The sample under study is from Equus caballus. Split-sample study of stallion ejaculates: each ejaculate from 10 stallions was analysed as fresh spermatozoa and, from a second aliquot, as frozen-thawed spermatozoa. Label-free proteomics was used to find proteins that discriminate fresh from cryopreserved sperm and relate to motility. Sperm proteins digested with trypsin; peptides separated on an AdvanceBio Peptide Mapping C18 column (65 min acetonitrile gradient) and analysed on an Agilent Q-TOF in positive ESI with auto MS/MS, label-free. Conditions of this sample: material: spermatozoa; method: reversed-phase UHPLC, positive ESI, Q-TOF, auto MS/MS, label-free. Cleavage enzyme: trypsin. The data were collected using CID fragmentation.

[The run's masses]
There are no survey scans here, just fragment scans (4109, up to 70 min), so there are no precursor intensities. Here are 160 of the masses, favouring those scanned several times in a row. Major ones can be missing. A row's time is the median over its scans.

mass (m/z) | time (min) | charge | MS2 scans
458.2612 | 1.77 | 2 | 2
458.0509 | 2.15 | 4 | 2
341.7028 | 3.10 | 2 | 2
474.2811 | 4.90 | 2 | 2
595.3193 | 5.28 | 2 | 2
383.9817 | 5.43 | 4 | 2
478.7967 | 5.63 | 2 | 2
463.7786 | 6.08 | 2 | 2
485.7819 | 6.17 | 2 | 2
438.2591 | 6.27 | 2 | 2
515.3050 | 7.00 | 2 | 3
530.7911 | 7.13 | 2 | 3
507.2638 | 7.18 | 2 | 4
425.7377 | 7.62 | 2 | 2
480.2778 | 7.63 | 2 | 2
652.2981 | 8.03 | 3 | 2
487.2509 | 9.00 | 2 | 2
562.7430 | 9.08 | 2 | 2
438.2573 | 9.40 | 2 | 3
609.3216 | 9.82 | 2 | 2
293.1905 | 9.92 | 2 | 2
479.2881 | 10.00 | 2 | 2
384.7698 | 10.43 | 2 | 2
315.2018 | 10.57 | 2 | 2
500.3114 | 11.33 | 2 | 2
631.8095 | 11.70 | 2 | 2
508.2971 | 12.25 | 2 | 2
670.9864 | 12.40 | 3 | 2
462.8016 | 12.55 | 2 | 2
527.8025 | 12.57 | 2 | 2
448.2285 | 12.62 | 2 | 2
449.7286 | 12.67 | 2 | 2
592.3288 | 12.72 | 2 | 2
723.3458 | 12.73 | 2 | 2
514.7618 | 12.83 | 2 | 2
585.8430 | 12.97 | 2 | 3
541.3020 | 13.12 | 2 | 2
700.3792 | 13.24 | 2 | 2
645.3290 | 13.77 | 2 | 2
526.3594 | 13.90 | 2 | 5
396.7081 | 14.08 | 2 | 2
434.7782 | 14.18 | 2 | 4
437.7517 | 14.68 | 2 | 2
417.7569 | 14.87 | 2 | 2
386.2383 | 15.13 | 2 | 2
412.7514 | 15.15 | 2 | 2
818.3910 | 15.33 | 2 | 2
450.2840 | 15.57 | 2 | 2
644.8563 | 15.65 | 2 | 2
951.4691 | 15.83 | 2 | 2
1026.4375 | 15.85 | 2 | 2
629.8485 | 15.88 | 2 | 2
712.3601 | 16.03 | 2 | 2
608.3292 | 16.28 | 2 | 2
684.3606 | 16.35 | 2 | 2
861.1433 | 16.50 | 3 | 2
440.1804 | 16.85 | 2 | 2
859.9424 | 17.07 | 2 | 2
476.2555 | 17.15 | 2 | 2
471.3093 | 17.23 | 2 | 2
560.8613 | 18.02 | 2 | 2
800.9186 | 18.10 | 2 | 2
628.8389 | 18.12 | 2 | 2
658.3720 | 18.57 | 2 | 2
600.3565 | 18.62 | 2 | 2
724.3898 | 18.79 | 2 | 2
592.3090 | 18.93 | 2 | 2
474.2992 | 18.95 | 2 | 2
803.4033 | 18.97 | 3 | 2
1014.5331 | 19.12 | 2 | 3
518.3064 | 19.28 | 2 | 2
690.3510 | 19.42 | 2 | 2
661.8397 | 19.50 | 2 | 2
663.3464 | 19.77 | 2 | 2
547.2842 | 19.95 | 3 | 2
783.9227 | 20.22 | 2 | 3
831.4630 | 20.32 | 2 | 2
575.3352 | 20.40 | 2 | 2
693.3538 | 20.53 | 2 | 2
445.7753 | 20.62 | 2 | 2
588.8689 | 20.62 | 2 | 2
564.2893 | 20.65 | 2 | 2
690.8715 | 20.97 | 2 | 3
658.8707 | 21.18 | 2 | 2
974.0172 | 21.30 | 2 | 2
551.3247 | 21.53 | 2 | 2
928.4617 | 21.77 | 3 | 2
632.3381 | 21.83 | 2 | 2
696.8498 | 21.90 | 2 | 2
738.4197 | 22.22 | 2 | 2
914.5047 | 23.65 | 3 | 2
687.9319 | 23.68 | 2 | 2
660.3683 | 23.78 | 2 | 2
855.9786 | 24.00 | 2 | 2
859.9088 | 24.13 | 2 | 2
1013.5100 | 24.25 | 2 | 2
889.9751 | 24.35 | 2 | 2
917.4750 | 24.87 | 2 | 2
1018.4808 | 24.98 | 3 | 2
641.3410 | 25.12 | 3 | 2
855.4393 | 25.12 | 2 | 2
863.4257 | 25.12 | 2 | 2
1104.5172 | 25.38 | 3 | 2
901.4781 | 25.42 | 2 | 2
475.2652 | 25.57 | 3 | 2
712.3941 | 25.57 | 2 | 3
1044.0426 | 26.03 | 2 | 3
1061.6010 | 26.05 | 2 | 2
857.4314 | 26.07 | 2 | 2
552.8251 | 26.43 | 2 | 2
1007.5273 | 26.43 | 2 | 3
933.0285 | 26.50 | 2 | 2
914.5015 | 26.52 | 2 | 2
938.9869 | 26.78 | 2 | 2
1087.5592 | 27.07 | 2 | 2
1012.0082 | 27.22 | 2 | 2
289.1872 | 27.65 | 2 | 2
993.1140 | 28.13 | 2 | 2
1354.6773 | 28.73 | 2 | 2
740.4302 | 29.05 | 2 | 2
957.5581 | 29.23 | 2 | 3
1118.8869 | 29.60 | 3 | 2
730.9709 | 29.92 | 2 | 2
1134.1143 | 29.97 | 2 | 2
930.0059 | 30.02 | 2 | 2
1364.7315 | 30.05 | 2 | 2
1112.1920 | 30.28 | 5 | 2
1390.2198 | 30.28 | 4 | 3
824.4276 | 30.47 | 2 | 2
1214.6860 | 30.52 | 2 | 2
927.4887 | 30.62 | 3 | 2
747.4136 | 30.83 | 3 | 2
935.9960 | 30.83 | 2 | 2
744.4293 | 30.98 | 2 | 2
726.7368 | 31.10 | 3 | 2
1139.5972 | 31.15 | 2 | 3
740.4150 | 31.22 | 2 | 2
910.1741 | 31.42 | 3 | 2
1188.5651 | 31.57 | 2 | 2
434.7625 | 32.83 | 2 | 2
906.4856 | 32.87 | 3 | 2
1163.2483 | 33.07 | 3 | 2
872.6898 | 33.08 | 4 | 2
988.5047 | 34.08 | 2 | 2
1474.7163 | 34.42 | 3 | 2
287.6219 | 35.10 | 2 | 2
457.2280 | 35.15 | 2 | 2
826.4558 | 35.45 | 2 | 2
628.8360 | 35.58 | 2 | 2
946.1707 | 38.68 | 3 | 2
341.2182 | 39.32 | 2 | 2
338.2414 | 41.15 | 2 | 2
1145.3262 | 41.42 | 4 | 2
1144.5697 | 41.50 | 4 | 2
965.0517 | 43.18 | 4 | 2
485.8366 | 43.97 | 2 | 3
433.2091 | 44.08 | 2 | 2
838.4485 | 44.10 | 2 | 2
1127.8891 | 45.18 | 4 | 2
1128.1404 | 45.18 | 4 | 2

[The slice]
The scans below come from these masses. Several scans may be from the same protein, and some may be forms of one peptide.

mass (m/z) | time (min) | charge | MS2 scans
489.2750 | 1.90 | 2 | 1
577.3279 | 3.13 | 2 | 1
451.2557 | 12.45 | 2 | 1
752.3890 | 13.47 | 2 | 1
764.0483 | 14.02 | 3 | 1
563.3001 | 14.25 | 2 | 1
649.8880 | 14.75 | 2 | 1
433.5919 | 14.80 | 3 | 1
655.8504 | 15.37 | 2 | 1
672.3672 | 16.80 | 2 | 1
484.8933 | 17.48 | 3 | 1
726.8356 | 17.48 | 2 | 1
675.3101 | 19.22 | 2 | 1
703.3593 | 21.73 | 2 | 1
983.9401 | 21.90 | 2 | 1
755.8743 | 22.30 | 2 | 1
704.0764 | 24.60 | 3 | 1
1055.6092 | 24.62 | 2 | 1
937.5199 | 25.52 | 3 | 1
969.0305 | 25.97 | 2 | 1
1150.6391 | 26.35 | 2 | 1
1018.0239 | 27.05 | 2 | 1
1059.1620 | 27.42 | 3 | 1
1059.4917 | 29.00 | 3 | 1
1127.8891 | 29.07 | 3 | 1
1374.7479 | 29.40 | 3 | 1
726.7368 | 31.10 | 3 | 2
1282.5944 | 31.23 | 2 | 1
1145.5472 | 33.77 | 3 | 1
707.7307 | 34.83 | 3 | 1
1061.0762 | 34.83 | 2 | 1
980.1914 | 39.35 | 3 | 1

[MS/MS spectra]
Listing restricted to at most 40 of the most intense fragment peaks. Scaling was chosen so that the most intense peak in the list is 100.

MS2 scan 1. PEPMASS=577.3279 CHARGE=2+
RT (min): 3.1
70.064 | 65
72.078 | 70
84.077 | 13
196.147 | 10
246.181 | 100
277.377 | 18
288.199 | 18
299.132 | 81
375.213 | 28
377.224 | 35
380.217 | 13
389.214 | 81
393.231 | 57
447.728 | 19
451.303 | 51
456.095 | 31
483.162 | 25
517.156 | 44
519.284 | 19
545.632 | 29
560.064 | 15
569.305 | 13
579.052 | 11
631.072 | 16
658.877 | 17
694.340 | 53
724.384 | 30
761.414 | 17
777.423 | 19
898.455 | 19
Interpretation: RVHPVSTMVK (85%)
Source protein: L-lactate dehydrogenase (LDHC, A0A5F5PIH4)
Ion assignments: imm P = 70.064 | imm V = 72.078 | y2 = 246.181 | y3 = 377.224 | b7-H2O²⁺ = 380.217 | b7²⁺ = 389.214 | b3 = 393.231 | y7 = 761.414 | b7 = 777.423 | y8 = 898.455

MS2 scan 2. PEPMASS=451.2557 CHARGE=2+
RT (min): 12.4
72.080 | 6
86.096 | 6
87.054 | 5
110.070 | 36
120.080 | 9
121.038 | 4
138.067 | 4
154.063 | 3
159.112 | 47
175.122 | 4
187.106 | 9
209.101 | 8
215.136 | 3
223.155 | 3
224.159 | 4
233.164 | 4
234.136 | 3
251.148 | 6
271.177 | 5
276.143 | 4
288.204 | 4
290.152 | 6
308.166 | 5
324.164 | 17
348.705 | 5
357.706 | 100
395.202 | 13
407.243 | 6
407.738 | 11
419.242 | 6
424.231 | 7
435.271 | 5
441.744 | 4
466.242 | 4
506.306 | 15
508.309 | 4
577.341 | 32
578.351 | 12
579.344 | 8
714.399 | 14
Interpretation: SVHAAFIR isolated at M+1 (90%)
Ion assignments: imm V = 72.080 | imm L/I = 86.096 | imm H = 110.070 | imm F = 120.080 | a2 = 159.112 | y1 = 175.122 | b2 = 187.106 | int. HA = 209.101 | y2-NH3 = 271.177 | y2 = 288.204 | int. AAF = 290.152 | b3 = 324.164 | y6²⁺ = 357.706 | b4 = 395.202 | y7²⁺ = 407.243 | y3 = 435.271 | prec-H2O²⁺ = 441.744 | b5 = 466.242 | y4 = 506.306 | y5 = 577.341 | y6 = 714.399

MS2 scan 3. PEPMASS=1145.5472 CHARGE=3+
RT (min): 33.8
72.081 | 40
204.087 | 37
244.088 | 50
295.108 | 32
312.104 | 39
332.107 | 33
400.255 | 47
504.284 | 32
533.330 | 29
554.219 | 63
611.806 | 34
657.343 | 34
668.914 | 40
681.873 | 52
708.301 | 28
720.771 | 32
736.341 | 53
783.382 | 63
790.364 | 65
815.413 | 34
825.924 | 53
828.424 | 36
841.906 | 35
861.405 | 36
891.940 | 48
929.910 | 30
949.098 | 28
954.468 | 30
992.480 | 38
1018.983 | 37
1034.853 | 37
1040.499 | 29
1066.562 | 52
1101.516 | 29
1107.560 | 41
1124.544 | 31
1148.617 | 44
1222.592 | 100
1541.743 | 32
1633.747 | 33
Interpretation: none found

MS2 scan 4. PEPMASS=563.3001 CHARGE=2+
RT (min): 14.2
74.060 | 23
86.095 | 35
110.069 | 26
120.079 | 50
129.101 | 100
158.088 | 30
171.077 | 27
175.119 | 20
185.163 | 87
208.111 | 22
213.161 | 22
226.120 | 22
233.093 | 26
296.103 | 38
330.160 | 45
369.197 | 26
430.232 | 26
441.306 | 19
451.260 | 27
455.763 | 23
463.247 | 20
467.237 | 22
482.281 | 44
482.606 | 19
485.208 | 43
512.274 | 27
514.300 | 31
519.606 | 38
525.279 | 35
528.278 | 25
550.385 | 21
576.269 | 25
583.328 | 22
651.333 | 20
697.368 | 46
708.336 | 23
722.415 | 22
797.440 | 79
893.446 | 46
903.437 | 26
Interpretation: DTLVNTIGHR (99%)
Source protein: Enoyl-CoA delta isomerase 1, mitochondrial (ECI1, A0A9L0T0L9)
Ion assignments: imm T = 74.060 | imm L/I = 86.095 | imm H = 110.069 | y1 = 175.119 | b3 = 330.160 | y3 = 369.197 | b9-H2O²⁺ = 467.237 | y4 = 482.281 | y5 = 583.328 | y6 = 697.368

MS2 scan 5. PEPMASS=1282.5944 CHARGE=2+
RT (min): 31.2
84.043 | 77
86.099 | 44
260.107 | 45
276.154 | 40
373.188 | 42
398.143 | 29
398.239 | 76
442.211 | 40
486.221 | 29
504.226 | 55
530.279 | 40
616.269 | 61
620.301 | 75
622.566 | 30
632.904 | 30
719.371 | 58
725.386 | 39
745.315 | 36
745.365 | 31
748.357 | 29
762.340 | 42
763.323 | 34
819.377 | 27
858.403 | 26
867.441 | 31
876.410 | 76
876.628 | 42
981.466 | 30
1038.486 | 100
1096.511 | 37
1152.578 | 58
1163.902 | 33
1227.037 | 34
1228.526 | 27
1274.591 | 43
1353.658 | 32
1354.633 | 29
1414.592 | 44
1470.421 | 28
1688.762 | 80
Interpretation: IMQSSSEIGYDAMLGDFVNMVEK (90%)
Source protein: 60 kDa heat shock protein, mitochondrial (HSPD1, A0A9L0S8L8)
Ion assignments: imm E-H2O = 84.043 | int. MQ = 260.107 | y2 = 276.154 | b3 = 373.188 | b4-H2O = 442.211 | b6-H2O = 616.269 | y5 = 620.301 | y6 = 719.371 | b7-H2O = 745.315 | b7 = 763.323 | b8-H2O = 858.403 | b8 = 876.410 | y8 = 981.466 | y9 = 1038.486 | y12 = 1353.658 | y15 = 1688.762

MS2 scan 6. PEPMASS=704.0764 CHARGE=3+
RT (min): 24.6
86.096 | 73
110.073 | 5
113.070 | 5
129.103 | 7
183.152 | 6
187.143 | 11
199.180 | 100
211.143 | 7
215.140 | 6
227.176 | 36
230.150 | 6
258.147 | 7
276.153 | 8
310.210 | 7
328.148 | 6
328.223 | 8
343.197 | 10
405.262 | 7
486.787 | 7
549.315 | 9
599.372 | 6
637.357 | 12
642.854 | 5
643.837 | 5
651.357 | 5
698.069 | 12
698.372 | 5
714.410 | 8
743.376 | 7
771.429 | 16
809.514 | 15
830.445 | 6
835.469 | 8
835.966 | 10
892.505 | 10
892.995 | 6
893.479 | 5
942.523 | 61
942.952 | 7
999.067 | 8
Interpretation: LITLQNPETKYPLPLIEK (99%)
Source protein: NADH-cytochrome b5 reductase (CYB5R2, A0A9L0TM57)
Ion assignments: imm L/I = 86.096 | y1-H2O = 129.103 | int. IT-CO = 187.143 | a2 = 199.180 | int. PL = 211.143 | int. IT = 215.140 | b2 = 227.176 | int. TK = 230.150 | y2-H2O = 258.147 | y2 = 276.153 | b3-H2O = 310.210 | int. PET = 328.148 | b3 = 328.223 | int. TLQ = 343.197 | y7²⁺ = 405.262 | y8²⁺ = 486.787 | y5 = 599.372 | b11-NH3²⁺ = 642.854 | b11²⁺ = 651.357 | prec-H2O³⁺ = 698.069 | y12²⁺ = 714.410 | y13²⁺ = 771.429 | y7 = 809.514 | y14²⁺ = 835.469 | y14²⁺ M+1 = 835.966 | y16²⁺ = 942.523 | y17²⁺ = 999.067

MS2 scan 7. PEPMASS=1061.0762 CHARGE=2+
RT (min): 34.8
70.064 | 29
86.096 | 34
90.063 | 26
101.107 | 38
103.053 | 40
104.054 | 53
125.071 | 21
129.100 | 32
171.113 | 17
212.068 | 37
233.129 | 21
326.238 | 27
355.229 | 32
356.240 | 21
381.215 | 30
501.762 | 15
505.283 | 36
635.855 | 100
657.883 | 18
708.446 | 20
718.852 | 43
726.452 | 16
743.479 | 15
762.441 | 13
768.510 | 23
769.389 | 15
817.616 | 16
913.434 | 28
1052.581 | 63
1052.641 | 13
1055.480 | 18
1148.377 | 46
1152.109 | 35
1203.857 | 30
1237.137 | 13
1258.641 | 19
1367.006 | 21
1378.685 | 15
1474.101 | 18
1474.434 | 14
Interpretation: QLLIKFPWLFSFGYFSK (60%)
Source protein: Saccharopine dehydrogenase-like oxidoreductase (SCCPDH, F6VHF2), if the peptide is right
Ion assignments: imm P = 70.064 | imm L/I = 86.096 | imm K = 101.107 | b3 = 355.229 | y3 = 381.215 | b6-NH3 = 726.452 | b6 = 743.479 | prec-NH3²⁺ = 1052.581 | y11 = 1378.685

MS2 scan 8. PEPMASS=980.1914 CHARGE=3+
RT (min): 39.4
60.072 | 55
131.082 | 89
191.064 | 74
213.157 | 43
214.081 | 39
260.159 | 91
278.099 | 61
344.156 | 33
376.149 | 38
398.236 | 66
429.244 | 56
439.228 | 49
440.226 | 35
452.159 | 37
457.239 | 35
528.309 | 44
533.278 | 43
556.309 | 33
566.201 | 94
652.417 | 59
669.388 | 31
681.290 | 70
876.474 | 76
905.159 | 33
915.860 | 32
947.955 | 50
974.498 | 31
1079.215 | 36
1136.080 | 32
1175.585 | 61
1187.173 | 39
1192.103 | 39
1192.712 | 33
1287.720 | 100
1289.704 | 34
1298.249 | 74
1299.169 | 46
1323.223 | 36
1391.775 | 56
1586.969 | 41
Interpretation: GTGGALVLVLYDKIKEFLNIDIGGSSSGD (90%)
Source protein: ADP/ATP translocase (SLC25A31, F7DPW3)
Ion assignments: a2 = 131.082 | y2 = 191.064 | int. LV = 213.157 | y3 = 278.099 | b5 = 344.156 | a6 = 429.244 | b6-H2O = 439.228 | y5 = 452.159 | b6 = 457.239 | a7 = 528.309 | b7 = 556.309 | y7 = 566.201 | b8 = 669.388 | y18²⁺ = 947.955 | prec-NH3³⁺ = 974.498 | b22²⁺ = 1187.173 | y22²⁺ = 1192.103 | b13 = 1287.720 | y24-NH3²⁺ = 1289.704

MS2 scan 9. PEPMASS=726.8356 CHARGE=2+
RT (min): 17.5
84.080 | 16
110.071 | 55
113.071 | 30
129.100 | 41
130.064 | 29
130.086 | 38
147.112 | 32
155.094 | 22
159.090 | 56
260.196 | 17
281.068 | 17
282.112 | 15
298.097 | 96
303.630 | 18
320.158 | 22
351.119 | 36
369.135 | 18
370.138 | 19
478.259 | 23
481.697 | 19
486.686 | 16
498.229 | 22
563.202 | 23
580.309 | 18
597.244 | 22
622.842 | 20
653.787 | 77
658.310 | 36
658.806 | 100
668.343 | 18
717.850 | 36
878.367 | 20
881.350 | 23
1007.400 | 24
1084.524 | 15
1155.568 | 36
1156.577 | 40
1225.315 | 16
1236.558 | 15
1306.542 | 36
Interpretation: HC[+57.0215]AGHDLSEWLK (99%)
Source protein: Sperm acrosome associated 5 (LOC100061578, F6YP75)
Ion assignments: imm K-NH3 = 84.080 | imm H = 110.071 | y1-NH3 = 130.086 | y1 = 147.112 | imm W = 159.090 | y2 = 260.196 | b2 = 298.097 | b3-H2O = 351.119 | b3 = 369.135 | b10²⁺ = 597.244 | b11²⁺ = 653.787 | y11²⁺ = 658.310 | b8 = 878.367 | b9 = 1007.400 | y9 = 1084.524 | y10 = 1155.568 | y10 M+1 = 1156.577 | b11 = 1306.542

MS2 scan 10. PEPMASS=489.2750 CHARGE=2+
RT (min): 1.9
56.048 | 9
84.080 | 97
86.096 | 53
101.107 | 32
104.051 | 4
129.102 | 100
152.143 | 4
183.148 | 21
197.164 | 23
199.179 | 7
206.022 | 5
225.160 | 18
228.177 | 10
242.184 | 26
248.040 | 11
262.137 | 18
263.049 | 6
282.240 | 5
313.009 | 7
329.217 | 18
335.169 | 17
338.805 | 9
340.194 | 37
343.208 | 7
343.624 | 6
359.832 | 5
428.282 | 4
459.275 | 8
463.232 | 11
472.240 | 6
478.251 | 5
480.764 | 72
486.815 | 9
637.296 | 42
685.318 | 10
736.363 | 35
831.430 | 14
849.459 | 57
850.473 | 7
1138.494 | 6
Interpretation: KIVSSAGGMK (99%)
Source protein: Lysozyme B (LYZB, A0A077SA08)
Ion assignments: imm K-NH3 = 84.080 | imm L/I = 86.096 | a1 = 101.107 | imm M = 104.051 | y1-H2O = 129.102 | b2-NH3 = 225.160 | b2 = 242.184 | y3 = 335.169 | b4 = 428.282 | y5 = 463.232 | prec-NH3²⁺ = 480.764 | y7 = 637.296 | y8 = 736.363 | b9 = 831.430 | y9 = 849.459

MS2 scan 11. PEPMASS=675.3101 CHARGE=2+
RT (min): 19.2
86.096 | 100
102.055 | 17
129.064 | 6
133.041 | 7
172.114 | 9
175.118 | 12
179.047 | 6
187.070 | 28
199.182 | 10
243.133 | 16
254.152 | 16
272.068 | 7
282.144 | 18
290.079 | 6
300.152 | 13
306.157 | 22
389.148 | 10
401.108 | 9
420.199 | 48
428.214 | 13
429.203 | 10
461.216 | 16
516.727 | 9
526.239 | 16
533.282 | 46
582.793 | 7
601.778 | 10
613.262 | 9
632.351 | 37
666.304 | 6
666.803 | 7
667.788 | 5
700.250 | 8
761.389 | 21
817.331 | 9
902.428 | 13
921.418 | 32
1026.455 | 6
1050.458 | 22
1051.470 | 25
Interpretation: EGIEC[+57.0215]EVINMR (99%)
Source protein: Pyruvate dehydrogenase E1 component subunit beta (PDHB, A0A9L0THY9)
Ion assignments: imm L/I = 86.096 | a1 = 102.055 | imm C(cam) = 133.041 | y1 = 175.118 | b2 = 187.070 | int. IE = 243.133 | int. EC[+57.0215]-H2O = 272.068 | b3-H2O = 282.144 | int. EC[+57.0215] = 290.079 | b3 = 300.152 | y2 = 306.157 | int. C[+57.0215]EV = 389.148 | y3 = 420.199 | y7²⁺ = 461.216 | y8-H2O²⁺ = 516.727 | y4 = 533.282 | y10-H2O²⁺ = 601.778 | y5 = 632.351 | prec-H2O²⁺ = 666.304 | prec-NH3²⁺ = 666.803 | b6-H2O = 700.250 | y6 = 761.389 | b7 = 817.331 | y7 = 921.418 | b9-H2O = 1026.455 | y8 = 1050.458 | y8 M+1 = 1051.470

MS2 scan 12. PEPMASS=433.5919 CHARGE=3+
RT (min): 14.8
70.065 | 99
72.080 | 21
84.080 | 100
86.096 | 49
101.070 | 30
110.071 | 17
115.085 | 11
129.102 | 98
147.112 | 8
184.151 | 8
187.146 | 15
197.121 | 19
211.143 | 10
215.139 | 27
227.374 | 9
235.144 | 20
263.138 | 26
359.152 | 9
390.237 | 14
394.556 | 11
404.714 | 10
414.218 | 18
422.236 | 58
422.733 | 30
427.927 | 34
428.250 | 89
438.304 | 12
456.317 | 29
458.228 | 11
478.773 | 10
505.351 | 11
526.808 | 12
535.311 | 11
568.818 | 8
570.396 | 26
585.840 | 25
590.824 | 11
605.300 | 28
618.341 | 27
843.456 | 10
Interpretation: KTLLPQLDKDK (99%)
Source protein: IQ domain-containing protein N (A0A9L0S995)
Ion assignments: imm P = 70.065 | imm K-NH3 = 84.080 | imm L/I = 86.096 | imm Q = 101.070 | y1-H2O = 129.102 | y1 = 147.112 | y3 = 390.237 | y7²⁺ = 422.236 | b4-H2O = 438.304 | b4 = 456.317 | y8²⁺ = 478.773 | y9-NH3²⁺ = 526.808 | y9²⁺ = 535.311 | y10²⁺ = 585.840 | y5 = 618.341 | y7 = 843.456

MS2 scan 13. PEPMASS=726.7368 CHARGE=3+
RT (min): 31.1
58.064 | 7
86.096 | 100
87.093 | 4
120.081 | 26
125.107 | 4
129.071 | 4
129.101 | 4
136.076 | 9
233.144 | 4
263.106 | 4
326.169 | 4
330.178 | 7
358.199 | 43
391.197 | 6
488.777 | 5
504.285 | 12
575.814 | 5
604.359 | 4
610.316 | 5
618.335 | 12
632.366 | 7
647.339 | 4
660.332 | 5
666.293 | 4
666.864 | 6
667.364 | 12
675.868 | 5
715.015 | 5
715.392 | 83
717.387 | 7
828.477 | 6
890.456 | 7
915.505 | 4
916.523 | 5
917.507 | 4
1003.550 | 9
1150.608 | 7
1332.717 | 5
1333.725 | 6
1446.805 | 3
Interpretation: GLYGIKEEIFLSIPC[+57.0215]ILGR (99%)
Source protein: L-lactate dehydrogenase (LDHC, A0A5F5PIH4)
Ion assignments: imm L/I = 86.096 | imm F = 120.081 | imm Y = 136.076 | y6²⁺ = 358.199 | b4 = 391.197 | b5 = 504.285 | b10²⁺ = 575.814 | y5 = 618.335 | b6 = 632.366 | b12-H2O²⁺ = 666.864 | b12-NH3²⁺ = 667.364 | b12²⁺ = 675.868 | y6 = 715.392 | y7 = 828.477 | b8 = 890.456 | y8 = 915.505 | b16²⁺ = 917.507 | b9 = 1003.550 | b10 = 1150.608 | b12-H2O = 1332.717 | b12-NH3 = 1333.725 | b13-NH3 = 1446.805

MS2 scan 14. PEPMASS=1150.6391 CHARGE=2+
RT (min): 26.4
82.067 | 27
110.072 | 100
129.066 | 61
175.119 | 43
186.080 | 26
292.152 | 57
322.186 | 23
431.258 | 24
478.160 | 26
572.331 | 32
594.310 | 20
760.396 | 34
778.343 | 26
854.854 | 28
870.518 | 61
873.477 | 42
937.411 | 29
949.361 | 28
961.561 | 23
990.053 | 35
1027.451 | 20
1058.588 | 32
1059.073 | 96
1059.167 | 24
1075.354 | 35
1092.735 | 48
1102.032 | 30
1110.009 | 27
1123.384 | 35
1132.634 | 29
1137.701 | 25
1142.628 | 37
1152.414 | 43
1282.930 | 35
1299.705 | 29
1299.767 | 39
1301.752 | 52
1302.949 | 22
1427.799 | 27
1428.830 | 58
Interpretation: LAHHLGMIAGGTGITPMLQLIR (90%)
Source protein: NADH-cytochrome b5 reductase (CYB5R2, A0A9L0TM57)
Ion assignments: imm H = 110.072 | y1 = 175.119 | b3 = 322.186 | b5 = 572.331 | b7 = 760.396 | y7 = 870.518 | b8 = 873.477 | y19²⁺ = 990.053 | y20²⁺ = 1058.588 | y12 = 1299.767 | y14 = 1427.799

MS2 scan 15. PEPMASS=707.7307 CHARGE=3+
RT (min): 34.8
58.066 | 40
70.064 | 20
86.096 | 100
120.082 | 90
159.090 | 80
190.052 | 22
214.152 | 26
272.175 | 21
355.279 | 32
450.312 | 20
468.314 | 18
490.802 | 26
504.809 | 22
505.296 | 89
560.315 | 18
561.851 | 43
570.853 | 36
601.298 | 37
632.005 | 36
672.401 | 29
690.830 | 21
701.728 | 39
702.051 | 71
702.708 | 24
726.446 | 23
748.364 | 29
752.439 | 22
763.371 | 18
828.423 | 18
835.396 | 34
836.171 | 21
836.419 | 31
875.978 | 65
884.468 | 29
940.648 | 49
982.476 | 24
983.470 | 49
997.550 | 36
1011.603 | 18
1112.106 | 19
Interpretation: QLLIKFPWLFSFGYFSK (90%)
Source protein: Saccharopine dehydrogenase-like oxidoreductase (SCCPDH, F6VHF2)
Ion assignments: imm P = 70.064 | imm L/I = 86.096 | imm F = 120.082 | imm W = 159.090 | a2 = 214.152 | b4-H2O = 450.312 | b4 = 468.314 | b8-H2O²⁺ = 504.809 | b8-NH3²⁺ = 505.296 | y5 = 601.298 | prec-H2O³⁺ = 701.728 | prec-NH3³⁺ = 702.051 | b6-NH3 = 726.446 | y6 = 748.364 | b12-NH3²⁺ = 752.439 | y12²⁺ = 763.371 | y7 = 835.396 | y8 = 982.476

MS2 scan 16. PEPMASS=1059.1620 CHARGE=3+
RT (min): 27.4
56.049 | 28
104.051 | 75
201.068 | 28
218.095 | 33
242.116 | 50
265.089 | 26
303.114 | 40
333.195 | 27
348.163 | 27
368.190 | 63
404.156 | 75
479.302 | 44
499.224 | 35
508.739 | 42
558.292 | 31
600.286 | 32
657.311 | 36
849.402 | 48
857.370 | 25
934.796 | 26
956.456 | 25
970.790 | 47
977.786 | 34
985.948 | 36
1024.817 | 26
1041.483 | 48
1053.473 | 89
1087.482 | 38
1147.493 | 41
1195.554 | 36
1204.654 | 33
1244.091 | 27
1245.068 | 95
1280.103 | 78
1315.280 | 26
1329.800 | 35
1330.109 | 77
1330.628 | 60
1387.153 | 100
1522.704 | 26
Interpretation: MNGTLTAVESFLTVHSGPEGMC[+57.0215]IHDGTWK (90%)
Source protein: Saccharopine dehydrogenase-like oxidoreductase (SCCPDH, F6VHF2)
Ion assignments: imm M = 104.051 | a2 = 218.095 | int. SGP = 242.116 | b3 = 303.114 | y2 = 333.195 | b4 = 404.156 | b5-H2O = 499.224 | y8²⁺ = 508.739 | b6-H2O = 600.286 | prec-NH3³⁺ = 1053.473 | y9 = 1147.493 | y22²⁺ = 1244.091 | y24²⁺ = 1330.109 | y28²⁺ = 1522.704

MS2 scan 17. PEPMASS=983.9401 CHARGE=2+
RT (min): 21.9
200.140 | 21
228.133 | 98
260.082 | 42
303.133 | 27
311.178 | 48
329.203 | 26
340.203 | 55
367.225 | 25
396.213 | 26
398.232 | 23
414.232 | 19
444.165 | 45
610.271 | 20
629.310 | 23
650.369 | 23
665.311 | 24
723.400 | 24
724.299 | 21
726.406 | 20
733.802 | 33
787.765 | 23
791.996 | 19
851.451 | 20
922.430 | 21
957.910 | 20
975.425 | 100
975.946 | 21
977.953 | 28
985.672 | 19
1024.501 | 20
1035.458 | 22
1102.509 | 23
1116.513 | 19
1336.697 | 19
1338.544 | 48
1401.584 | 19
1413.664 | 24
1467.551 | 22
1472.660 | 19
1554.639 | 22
Interpretation: QVVSSQN[+0.9840]GMNAWDSWTR (55%)
Source protein: Sperm acrosome associated 5 (LOC100061578, F6YP75), if the peptide is right
Ion assignments: a2 = 200.140 | b2 = 228.133 | b4 = 414.232 | y12²⁺ = 733.802 | prec-NH3²⁺ = 975.425 | y8 = 1035.458 | y11 = 1338.544

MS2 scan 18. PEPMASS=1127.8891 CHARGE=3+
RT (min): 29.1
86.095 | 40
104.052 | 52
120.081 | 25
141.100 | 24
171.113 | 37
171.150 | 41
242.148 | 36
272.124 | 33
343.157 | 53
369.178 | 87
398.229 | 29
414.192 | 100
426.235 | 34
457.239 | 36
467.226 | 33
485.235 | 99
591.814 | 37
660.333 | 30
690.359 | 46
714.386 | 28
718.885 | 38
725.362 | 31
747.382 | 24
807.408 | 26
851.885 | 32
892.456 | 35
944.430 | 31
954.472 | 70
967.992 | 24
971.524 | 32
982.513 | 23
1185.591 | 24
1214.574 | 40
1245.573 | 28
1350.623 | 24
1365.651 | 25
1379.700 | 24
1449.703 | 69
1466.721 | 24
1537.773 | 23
Interpretation: AEAAAAPAPAAGPGQMSFTFASPTQVFFNSANVR (90%)
Source protein: ATP synthase F(1) complex subunit delta, mitochondrial (ATP5F1D, H9GZX2)
Ion assignments: imm M = 104.052 | imm F = 120.081 | b3 = 272.124 | b4 = 343.157 | b5 = 414.192 | int. PTQV = 426.235 | a6 = 457.239 | b6-H2O = 467.226 | b6 = 485.235 | y6 = 660.333 | y12²⁺ = 690.359 | y13-NH3²⁺ = 725.362 | y7 = 807.408 | b11 = 892.456 | y8 = 954.472 | b15-NH3 = 1214.574 | y23²⁺ = 1245.573 | y12 = 1379.700 | b17 = 1449.703 | y13 = 1466.721 | y14 = 1537.773

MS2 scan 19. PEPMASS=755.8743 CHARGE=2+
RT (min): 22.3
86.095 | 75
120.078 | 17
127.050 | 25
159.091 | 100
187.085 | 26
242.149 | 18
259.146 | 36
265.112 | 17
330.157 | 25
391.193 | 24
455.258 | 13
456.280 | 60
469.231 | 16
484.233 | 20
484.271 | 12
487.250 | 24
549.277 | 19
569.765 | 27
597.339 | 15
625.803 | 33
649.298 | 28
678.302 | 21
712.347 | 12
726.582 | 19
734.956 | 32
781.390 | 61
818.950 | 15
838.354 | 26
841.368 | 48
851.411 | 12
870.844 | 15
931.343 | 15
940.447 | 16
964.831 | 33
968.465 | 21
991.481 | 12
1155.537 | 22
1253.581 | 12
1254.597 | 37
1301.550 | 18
Interpretation: EILQSVYEC[+57.0215]IEK (99%)
Source protein: glycerol kinase (GK2, F6UEE0)
Ion assignments: imm L/I = 86.095 | a4 = 456.280 | b4 = 484.271 | y4 = 549.277 | y9-NH3²⁺ = 569.765 | y10-H2O²⁺ = 625.803 | y5 = 678.302 | y6 = 841.368 | y7 = 940.447 | y9 = 1155.537

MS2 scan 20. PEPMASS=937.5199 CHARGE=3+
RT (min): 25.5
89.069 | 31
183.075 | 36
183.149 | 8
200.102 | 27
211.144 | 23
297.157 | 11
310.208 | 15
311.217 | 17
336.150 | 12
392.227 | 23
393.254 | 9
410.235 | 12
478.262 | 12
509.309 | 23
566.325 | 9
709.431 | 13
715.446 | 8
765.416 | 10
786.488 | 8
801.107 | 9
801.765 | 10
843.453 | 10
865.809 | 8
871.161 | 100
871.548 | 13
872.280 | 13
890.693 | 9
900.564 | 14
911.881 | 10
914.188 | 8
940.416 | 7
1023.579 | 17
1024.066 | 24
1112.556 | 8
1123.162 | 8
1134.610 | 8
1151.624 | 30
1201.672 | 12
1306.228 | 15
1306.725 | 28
Interpretation: AQPLVGAQPNVDKLVEDHLAVQSLIR (90%)
Source protein: 2-oxoglutarate dehydrogenase complex component E1 (OGDH, F6WSE2)
Ion assignments: b2-NH3 = 183.075 | b2 = 200.102 | b3 = 297.157 | b4-H2O = 392.227 | b4 = 410.235 | b5 = 509.309 | b6 = 566.325 | y6 = 715.446 | b8 = 765.416 | y7 = 786.488 | y18²⁺ = 1023.579 | y10-NH3 = 1134.610 | y21²⁺ = 1151.624 | y24²⁺ = 1306.228 | y24²⁺ M+1 = 1306.725

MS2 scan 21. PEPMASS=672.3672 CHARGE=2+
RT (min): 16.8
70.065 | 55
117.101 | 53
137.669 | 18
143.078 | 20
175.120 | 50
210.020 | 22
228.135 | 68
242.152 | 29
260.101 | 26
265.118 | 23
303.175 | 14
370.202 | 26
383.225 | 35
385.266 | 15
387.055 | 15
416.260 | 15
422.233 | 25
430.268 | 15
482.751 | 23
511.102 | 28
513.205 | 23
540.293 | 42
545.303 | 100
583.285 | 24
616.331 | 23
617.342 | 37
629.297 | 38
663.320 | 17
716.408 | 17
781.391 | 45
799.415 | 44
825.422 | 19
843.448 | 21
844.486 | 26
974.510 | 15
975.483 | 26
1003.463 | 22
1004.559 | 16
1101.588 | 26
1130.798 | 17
Interpretation: AAVQMQVAELQR (90%)
Source protein: Ral guanine nucleotide dissociation stimulator like 3 (ODAD3, A0A9L0S4N7)
Ion assignments: y1 = 175.120 | b3 = 242.152 | y2 = 303.175 | b4 = 370.202 | y3 = 416.260 | y7²⁺ = 422.233 | y4 = 545.303 | y5 = 616.331 | b6 = 629.297 | b8-H2O = 781.391 | b8 = 799.415 | y8 = 974.510

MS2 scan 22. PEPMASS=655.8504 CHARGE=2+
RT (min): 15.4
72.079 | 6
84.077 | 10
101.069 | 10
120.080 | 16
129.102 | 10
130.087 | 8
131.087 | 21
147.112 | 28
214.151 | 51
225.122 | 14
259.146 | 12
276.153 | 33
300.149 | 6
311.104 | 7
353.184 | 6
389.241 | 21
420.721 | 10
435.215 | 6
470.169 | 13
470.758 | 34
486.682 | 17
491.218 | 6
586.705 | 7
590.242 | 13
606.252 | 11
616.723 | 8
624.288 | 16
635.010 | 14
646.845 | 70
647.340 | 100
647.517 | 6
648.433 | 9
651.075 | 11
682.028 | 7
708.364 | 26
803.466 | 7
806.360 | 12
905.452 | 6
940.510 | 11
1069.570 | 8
Interpretation: QLEHDISVIEK (99%)
Source protein: Enkurin, TRPC channel interacting protein (ENKUR, F6VQA4)
Ion assignments: imm V = 72.079 | a1 = 101.069 | y1-H2O = 129.102 | y1-NH3 = 130.087 | y1 = 147.112 | a2 = 214.151 | b2-NH3 = 225.122 | y2 = 276.153 | b3-H2O = 353.184 | y3 = 389.241 | y8²⁺ = 470.758 | b4-NH3 = 491.218 | b5-NH3 = 606.252 | prec-H2O²⁺ = 646.845 | prec-NH3²⁺ = 647.340 | y7 = 803.466 | b7-NH3 = 806.360 | b8-NH3 = 905.452 | y8 = 940.510 | y9 = 1069.570

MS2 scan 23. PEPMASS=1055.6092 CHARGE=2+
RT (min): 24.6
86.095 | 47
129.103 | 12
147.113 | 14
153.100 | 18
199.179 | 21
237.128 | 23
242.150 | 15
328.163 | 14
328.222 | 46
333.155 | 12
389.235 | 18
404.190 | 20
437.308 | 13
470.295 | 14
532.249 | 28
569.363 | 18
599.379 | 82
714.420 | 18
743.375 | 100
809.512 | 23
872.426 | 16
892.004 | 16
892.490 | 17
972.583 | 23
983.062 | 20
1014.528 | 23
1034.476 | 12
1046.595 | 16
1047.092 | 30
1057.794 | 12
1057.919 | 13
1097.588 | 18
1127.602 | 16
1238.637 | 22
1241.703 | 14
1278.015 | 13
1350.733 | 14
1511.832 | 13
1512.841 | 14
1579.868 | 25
The same neutral mass as scan 6, at another charge and at about the same time. Shared peaks include that scan's b3, y5, y7 and y12²⁺.
Interpretation: LITLQNPETKYPLPLIEK (90%)
Source protein: NADH-cytochrome b5 reductase (CYB5R2, A0A9L0TM57)
Ion assignments: imm L/I = 86.095 | y1-H2O = 129.103 | y1 = 147.113 | a2 = 199.179 | int. LQ = 242.150 | b3 = 328.222 | y3 = 389.235 | b5 = 569.363 | y5 = 599.379 | y12²⁺ = 714.420 | y7 = 809.512 | y15²⁺ = 892.004 | b8-NH3 = 892.490 | y8 = 972.583 | prec-H2O²⁺ = 1046.595 | prec-NH3²⁺ = 1047.092 | b13 = 1511.832 | b13 M+1 = 1512.841

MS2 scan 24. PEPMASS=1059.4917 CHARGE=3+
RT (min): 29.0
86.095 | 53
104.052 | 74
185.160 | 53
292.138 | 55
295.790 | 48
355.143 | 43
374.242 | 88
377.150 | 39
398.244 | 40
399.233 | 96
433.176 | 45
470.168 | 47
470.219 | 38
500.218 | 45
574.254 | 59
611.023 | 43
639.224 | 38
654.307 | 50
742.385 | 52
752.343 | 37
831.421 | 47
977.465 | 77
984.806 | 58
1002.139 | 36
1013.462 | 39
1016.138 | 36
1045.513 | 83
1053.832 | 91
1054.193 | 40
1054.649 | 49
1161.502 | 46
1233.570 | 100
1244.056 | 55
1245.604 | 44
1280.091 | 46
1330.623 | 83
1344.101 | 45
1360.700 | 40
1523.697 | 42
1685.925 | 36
Interpretation: none found

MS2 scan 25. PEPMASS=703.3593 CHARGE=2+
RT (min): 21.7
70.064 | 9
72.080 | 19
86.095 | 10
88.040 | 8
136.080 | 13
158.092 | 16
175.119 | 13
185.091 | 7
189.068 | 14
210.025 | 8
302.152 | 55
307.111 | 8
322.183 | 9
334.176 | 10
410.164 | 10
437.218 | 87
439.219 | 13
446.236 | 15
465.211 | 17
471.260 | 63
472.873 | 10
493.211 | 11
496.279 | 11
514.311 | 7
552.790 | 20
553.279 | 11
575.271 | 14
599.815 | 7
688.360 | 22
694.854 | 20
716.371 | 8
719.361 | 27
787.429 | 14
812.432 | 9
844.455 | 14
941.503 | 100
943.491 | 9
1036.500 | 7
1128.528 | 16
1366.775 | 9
Interpretation: MGLYPGVLEPSSR (99%)
Source protein: Arylsulfatase A (ARSA, F7CJW5)
Ion assignments: imm P = 70.064 | imm V = 72.080 | imm L/I = 86.095 | y1-NH3 = 158.092 | y1 = 175.119 | int. PS = 185.091 | b2 = 189.068 | b3 = 302.152 | int. GLY = 334.176 | a4 = 437.218 | y4 = 446.236 | b4 = 465.211 | y9²⁺ = 471.260 | int. PGVLE = 496.279 | y10²⁺ = 552.790 | y5 = 575.271 | y6 = 688.360 | prec-NH3²⁺ = 694.854 | y7 = 787.429 | y8 = 844.455 | y9 = 941.503

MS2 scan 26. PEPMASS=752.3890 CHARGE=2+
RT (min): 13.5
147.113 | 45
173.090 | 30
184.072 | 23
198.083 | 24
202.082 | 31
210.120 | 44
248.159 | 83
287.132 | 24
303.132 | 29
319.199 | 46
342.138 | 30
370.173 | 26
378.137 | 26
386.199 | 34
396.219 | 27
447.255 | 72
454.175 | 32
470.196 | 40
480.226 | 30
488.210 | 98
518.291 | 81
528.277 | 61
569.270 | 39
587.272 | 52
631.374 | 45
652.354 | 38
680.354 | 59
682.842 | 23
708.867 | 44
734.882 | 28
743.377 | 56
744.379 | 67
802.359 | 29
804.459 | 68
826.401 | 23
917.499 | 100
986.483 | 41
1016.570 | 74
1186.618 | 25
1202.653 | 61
Interpretation: SGGTGQVNTALAGAATK (99%)
Source protein: Golgi associated RAB2B interactor family member 3 (GARIN3, A0A9L0SY79)
Ion assignments: y1 = 147.113 | int. TA = 173.090 | b3-H2O = 184.072 | b3 = 202.082 | y2 = 248.159 | int. TGQ = 287.132 | b4 = 303.132 | y3 = 319.199 | b5-H2O = 342.138 | int. TGQV = 386.199 | y5 = 447.255 | b6-H2O = 470.196 | b6 = 488.210 | y6 = 518.291 | b7-H2O = 569.270 | b7 = 587.272 | y7 = 631.374 | y15²⁺ = 680.354 | y16²⁺ = 708.867 | prec-H2O²⁺ = 743.377 | b9 = 802.359 | y10 = 917.499 | b11 = 986.483 | y11 = 1016.570

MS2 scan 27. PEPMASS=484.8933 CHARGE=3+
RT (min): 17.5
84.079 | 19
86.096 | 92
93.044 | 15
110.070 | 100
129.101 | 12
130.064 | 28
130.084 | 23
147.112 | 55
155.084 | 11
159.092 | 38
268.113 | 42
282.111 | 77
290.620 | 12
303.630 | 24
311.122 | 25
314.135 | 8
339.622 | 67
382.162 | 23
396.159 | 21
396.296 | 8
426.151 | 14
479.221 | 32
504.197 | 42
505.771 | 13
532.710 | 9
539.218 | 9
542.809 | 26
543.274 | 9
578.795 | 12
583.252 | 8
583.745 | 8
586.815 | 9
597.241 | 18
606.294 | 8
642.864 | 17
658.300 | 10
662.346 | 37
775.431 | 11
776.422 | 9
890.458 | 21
The same neutral mass as scan 9, at another charge and at about the same time. The peaks in common include scan 9's b10²⁺, y1 and y11²⁺.
Interpretation: HC[+57.0215]AGHDLSEWLK (99%)
Source protein: Sperm acrosome associated 5 (LOC100061578, F6YP75)
Ion assignments: imm K-NH3 = 84.079 | imm L/I = 86.096 | imm H = 110.070 | y1-H2O = 129.101 | y1-NH3 = 130.084 | y1 = 147.112 | imm W = 159.092 | b5²⁺ = 282.111 | b6²⁺ = 339.622 | b7²⁺ = 396.159 | b4 = 426.151 | prec-NH3³⁺ = 479.221 | b9²⁺ = 504.197 | b10²⁺ = 597.241 | y11²⁺ = 658.300 | y5 = 662.346 | y6 = 775.431 | y7 = 890.458

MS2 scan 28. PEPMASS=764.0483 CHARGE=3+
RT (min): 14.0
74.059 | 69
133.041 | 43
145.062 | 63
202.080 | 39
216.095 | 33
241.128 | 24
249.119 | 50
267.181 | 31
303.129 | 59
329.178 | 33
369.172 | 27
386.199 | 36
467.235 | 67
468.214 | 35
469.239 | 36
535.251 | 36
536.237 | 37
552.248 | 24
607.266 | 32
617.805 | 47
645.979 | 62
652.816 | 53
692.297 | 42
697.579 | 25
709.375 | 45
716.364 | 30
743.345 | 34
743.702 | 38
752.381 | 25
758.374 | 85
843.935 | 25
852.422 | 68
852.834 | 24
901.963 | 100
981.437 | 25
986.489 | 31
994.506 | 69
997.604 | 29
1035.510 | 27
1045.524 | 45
Relative to scan 26, the neutral mass is about 786.36 Da heavier. Shared peaks include that scan's b3, b4 and b11.
Interpretation: SGGTGQVNTALAGAATKGPGESGSSK (90%)
Source protein: Golgi associated RAB2B interactor family member 3 (GARIN3, A0A9L0SY79)
Ion assignments: y1²⁺ = 74.059 | b2 = 145.062 | b3 = 202.080 | b4 = 303.129 | y10²⁺ = 467.235 | y15²⁺ = 652.816 | y16²⁺ = 709.375 | prec-NH3³⁺ = 758.374 | y19-NH3²⁺ = 843.935 | y19²⁺ = 852.422 | y20²⁺ = 901.963 | b11 = 986.489 | y22²⁺ = 994.506

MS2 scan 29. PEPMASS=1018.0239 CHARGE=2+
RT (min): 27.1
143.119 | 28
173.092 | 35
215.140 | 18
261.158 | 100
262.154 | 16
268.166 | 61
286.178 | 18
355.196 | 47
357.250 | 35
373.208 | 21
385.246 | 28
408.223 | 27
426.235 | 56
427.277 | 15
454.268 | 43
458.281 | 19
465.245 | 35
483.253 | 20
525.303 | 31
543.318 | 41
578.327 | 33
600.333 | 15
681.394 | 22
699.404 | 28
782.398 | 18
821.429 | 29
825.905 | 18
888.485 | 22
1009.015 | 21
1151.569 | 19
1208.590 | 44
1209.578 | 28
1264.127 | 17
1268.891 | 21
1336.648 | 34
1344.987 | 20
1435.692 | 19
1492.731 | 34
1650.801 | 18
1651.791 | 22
Interpretation: LTAVSAGVQGSGWGWLGFNK (99%)
Source protein: Superoxide dismutase [Mn], mitochondrial (SOD2, Q9XS41)
Ion assignments: int. TA = 173.092 | b2 = 215.140 | y2 = 261.158 | b3-H2O = 268.166 | b3 = 286.178 | a4 = 357.250 | b4 = 385.246 | y3 = 408.223 | b5-H2O = 454.268 | y4 = 465.245 | b6-H2O = 525.303 | b6 = 543.318 | y5 = 578.327 | b7 = 600.333 | b8-H2O = 681.394 | b8 = 699.404 | y15²⁺ = 782.398 | y7 = 821.429 | y16²⁺ = 825.905 | prec-H2O²⁺ = 1009.015 | y10 = 1151.569 | y11 = 1208.590 | y12 = 1336.648 | y13 = 1435.692 | y14 = 1492.731 | y16 = 1650.801 | y16 M+1 = 1651.791

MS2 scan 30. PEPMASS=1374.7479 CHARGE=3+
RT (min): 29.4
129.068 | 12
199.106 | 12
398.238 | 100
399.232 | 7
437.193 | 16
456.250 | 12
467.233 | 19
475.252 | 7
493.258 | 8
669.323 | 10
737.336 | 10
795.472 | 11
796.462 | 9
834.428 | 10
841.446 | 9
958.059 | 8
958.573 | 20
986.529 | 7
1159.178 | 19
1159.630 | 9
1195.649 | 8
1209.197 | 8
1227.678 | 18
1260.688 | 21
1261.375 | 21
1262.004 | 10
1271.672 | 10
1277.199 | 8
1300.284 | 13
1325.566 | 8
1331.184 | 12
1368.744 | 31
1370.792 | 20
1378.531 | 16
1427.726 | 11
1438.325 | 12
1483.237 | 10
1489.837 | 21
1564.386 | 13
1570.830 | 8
Interpretation: QVDVPTQTGAFGILAAHVPTLQVLRPGLVVVHAEDGTTSK (60%)
Source protein: ATP synthase F(1) complex subunit delta, mitochondrial (ATP5F1D, H9GZX2), if the peptide is right
Ion assignments: y5-H2O = 475.252 | y5 = 493.258 | y7 = 737.336 | y37³⁺ = 1260.688 | y24²⁺ = 1277.199 | prec-H2O³⁺ = 1368.744 | b14 = 1427.726 | y29²⁺ = 1489.837

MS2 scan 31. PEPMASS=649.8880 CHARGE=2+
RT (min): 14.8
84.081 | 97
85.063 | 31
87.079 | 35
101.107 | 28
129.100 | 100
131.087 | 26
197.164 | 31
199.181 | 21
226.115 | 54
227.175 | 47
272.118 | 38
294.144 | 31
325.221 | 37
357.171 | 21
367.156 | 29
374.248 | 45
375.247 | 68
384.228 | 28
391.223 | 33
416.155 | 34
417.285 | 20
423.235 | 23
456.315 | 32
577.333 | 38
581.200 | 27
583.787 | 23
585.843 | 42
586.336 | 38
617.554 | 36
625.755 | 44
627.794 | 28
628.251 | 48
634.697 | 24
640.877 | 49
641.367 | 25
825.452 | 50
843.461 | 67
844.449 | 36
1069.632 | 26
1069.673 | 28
The same neutral mass as scan 12, in a different charge state and at about the same time. Shared peaks include scan 12's b4, y7 and y10²⁺.
Interpretation: KTLLPQLDKDK (90%)
Source protein: IQ domain-containing protein N (A0A9L0S995)
Ion assignments: imm K-NH3 = 84.081 | a1 = 101.107 | b3-H2O = 325.221 | b4 = 456.315 | y10-NH3²⁺ = 577.333 | y10²⁺ = 585.843 | prec-H2O²⁺ = 640.877 | prec-NH3²⁺ = 641.367 | y7-H2O = 825.452 | y7 = 843.461 | y9 = 1069.632

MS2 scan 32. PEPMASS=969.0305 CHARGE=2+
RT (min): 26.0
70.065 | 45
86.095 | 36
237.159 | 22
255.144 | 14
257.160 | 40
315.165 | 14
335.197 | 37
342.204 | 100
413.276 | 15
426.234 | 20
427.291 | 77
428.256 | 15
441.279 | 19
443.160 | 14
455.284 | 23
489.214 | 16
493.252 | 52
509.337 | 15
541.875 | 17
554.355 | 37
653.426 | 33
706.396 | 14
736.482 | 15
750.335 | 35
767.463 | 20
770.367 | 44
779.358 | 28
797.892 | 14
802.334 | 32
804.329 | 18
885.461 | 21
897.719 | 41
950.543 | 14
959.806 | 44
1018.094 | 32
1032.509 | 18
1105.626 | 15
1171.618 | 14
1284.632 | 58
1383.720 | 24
Interpretation: ILDLVVNSISINSAYTSK (90%)
Source protein: Calcium-transporting ATPase (ATP2B4, F7B024)
Ion assignments: imm L/I = 86.095 | int. NSI = 315.165 | y3 = 335.197 | b3 = 342.204 | a4 = 427.291 | b4 = 455.284 | b5 = 554.355 | b6 = 653.426 | b7 = 767.463 | y7 = 770.367 | b9-NH3 = 950.543 | y12 = 1284.632 | y13 = 1383.720

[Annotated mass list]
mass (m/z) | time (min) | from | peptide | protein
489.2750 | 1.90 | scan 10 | KIVSSAGGMK | LYZB
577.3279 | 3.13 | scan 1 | RVHPVSTMVK | LDHC
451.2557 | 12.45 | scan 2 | SVHAAFIR isolated at M+1 | -
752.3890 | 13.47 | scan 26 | SGGTGQVNTALAGAATK | GARIN3
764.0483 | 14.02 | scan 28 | SGGTGQVNTALAGAATKGPGESGSSK | GARIN3
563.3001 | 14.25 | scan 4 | DTLVNTIGHR | ECI1
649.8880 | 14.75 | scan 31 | KTLLPQLDKDK | IQ domain-containing protein N (A0A9L0S995)
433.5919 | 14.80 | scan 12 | KTLLPQLDKDK | IQ domain-containing protein N (A0A9L0S995)
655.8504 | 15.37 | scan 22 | QLEHDISVIEK | ENKUR
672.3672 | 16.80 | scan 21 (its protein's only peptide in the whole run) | AAVQMQVAELQR | ODAD3 (rests on one peptide)
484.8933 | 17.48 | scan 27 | HC[+57.0215]AGHDLSEWLK | Sperm acrosome associated 5 (F6YP75)
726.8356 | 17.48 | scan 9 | HC[+57.0215]AGHDLSEWLK | Sperm acrosome associated 5 (F6YP75)
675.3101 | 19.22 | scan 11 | EGIEC[+57.0215]EVINMR | PDHB
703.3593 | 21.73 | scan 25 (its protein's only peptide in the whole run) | MGLYPGVLEPSSR | ARSA (rests on one peptide)
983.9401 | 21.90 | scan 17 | QVVSSQN[+0.9840]GMNAWDSWTR (uncertain) | Sperm acrosome associated 5 (F6YP75), if the peptide is right
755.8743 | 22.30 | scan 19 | EILQSVYEC[+57.0215]IEK | GK2
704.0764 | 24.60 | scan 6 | LITLQNPETKYPLPLIEK | CYB5R2
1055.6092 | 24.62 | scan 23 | LITLQNPETKYPLPLIEK | CYB5R2
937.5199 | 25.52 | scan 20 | AQPLVGAQPNVDKLVEDHLAVQSLIR | OGDH
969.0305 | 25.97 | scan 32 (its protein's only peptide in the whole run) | ILDLVVNSISINSAYTSK | ATP2B4 (rests on one peptide)
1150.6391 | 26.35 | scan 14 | LAHHLGMIAGGTGITPMLQLIR | CYB5R2
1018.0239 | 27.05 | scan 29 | LTAVSAGVQGSGWGWLGFNK | SOD2
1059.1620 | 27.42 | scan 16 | MNGTLTAVESFLTVHSGPEGMC[+57.0215]IHDGTWK | SCCPDH
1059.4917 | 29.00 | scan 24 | unknown | -
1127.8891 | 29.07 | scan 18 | AEAAAAPAPAAGPGQMSFTFASPTQVFFNSANVR | ATP5F1D
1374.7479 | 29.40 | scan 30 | QVDVPTQTGAFGILAAHVPTLQVLRPGLVVVHAEDGTTSK (uncertain) | ATP5F1D, if the peptide is right
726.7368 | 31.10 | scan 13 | GLYGIKEEIFLSIPC[+57.0215]ILGR | LDHC
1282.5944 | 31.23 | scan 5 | IMQSSSEIGYDAMLGDFVNMVEK | HSPD1
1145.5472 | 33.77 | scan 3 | unknown | -
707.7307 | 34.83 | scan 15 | QLLIKFPWLFSFGYFSK | SCCPDH
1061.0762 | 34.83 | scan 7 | QLLIKFPWLFSFGYFSK (uncertain) | SCCPDH, if the peptide is right
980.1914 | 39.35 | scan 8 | GTGGALVLVLYDKIKEFLNIDIGGSSSGD | SLC25A31

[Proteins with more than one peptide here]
- Scans 1 and 13: 2 peptides of L-lactate dehydrogenase (LDHC, A0A5F5PIH4). These scans cover residues 269-297 of its 332 residues.
- Scans 6, 14 and 23: 2 peptides of NADH-cytochrome b5 reductase (CYB5R2, A0A9L0TM57). These scans cover residues 37-54 and 175-196 of its 305 residues.
- Scans 15 and 16: 2 peptides of Saccharopine dehydrogenase-like oxidoreductase (SCCPDH, F6VHF2). These scans cover residues 305-333 and 442-458 of its 564 residues. Scan 7 may belong here too.
- Scans 26 and 28: 2 peptides of Golgi associated RAB2B interactor family member 3 (GARIN3, A0A9L0SY79). These scans cover residues 340-365 of its 641 residues.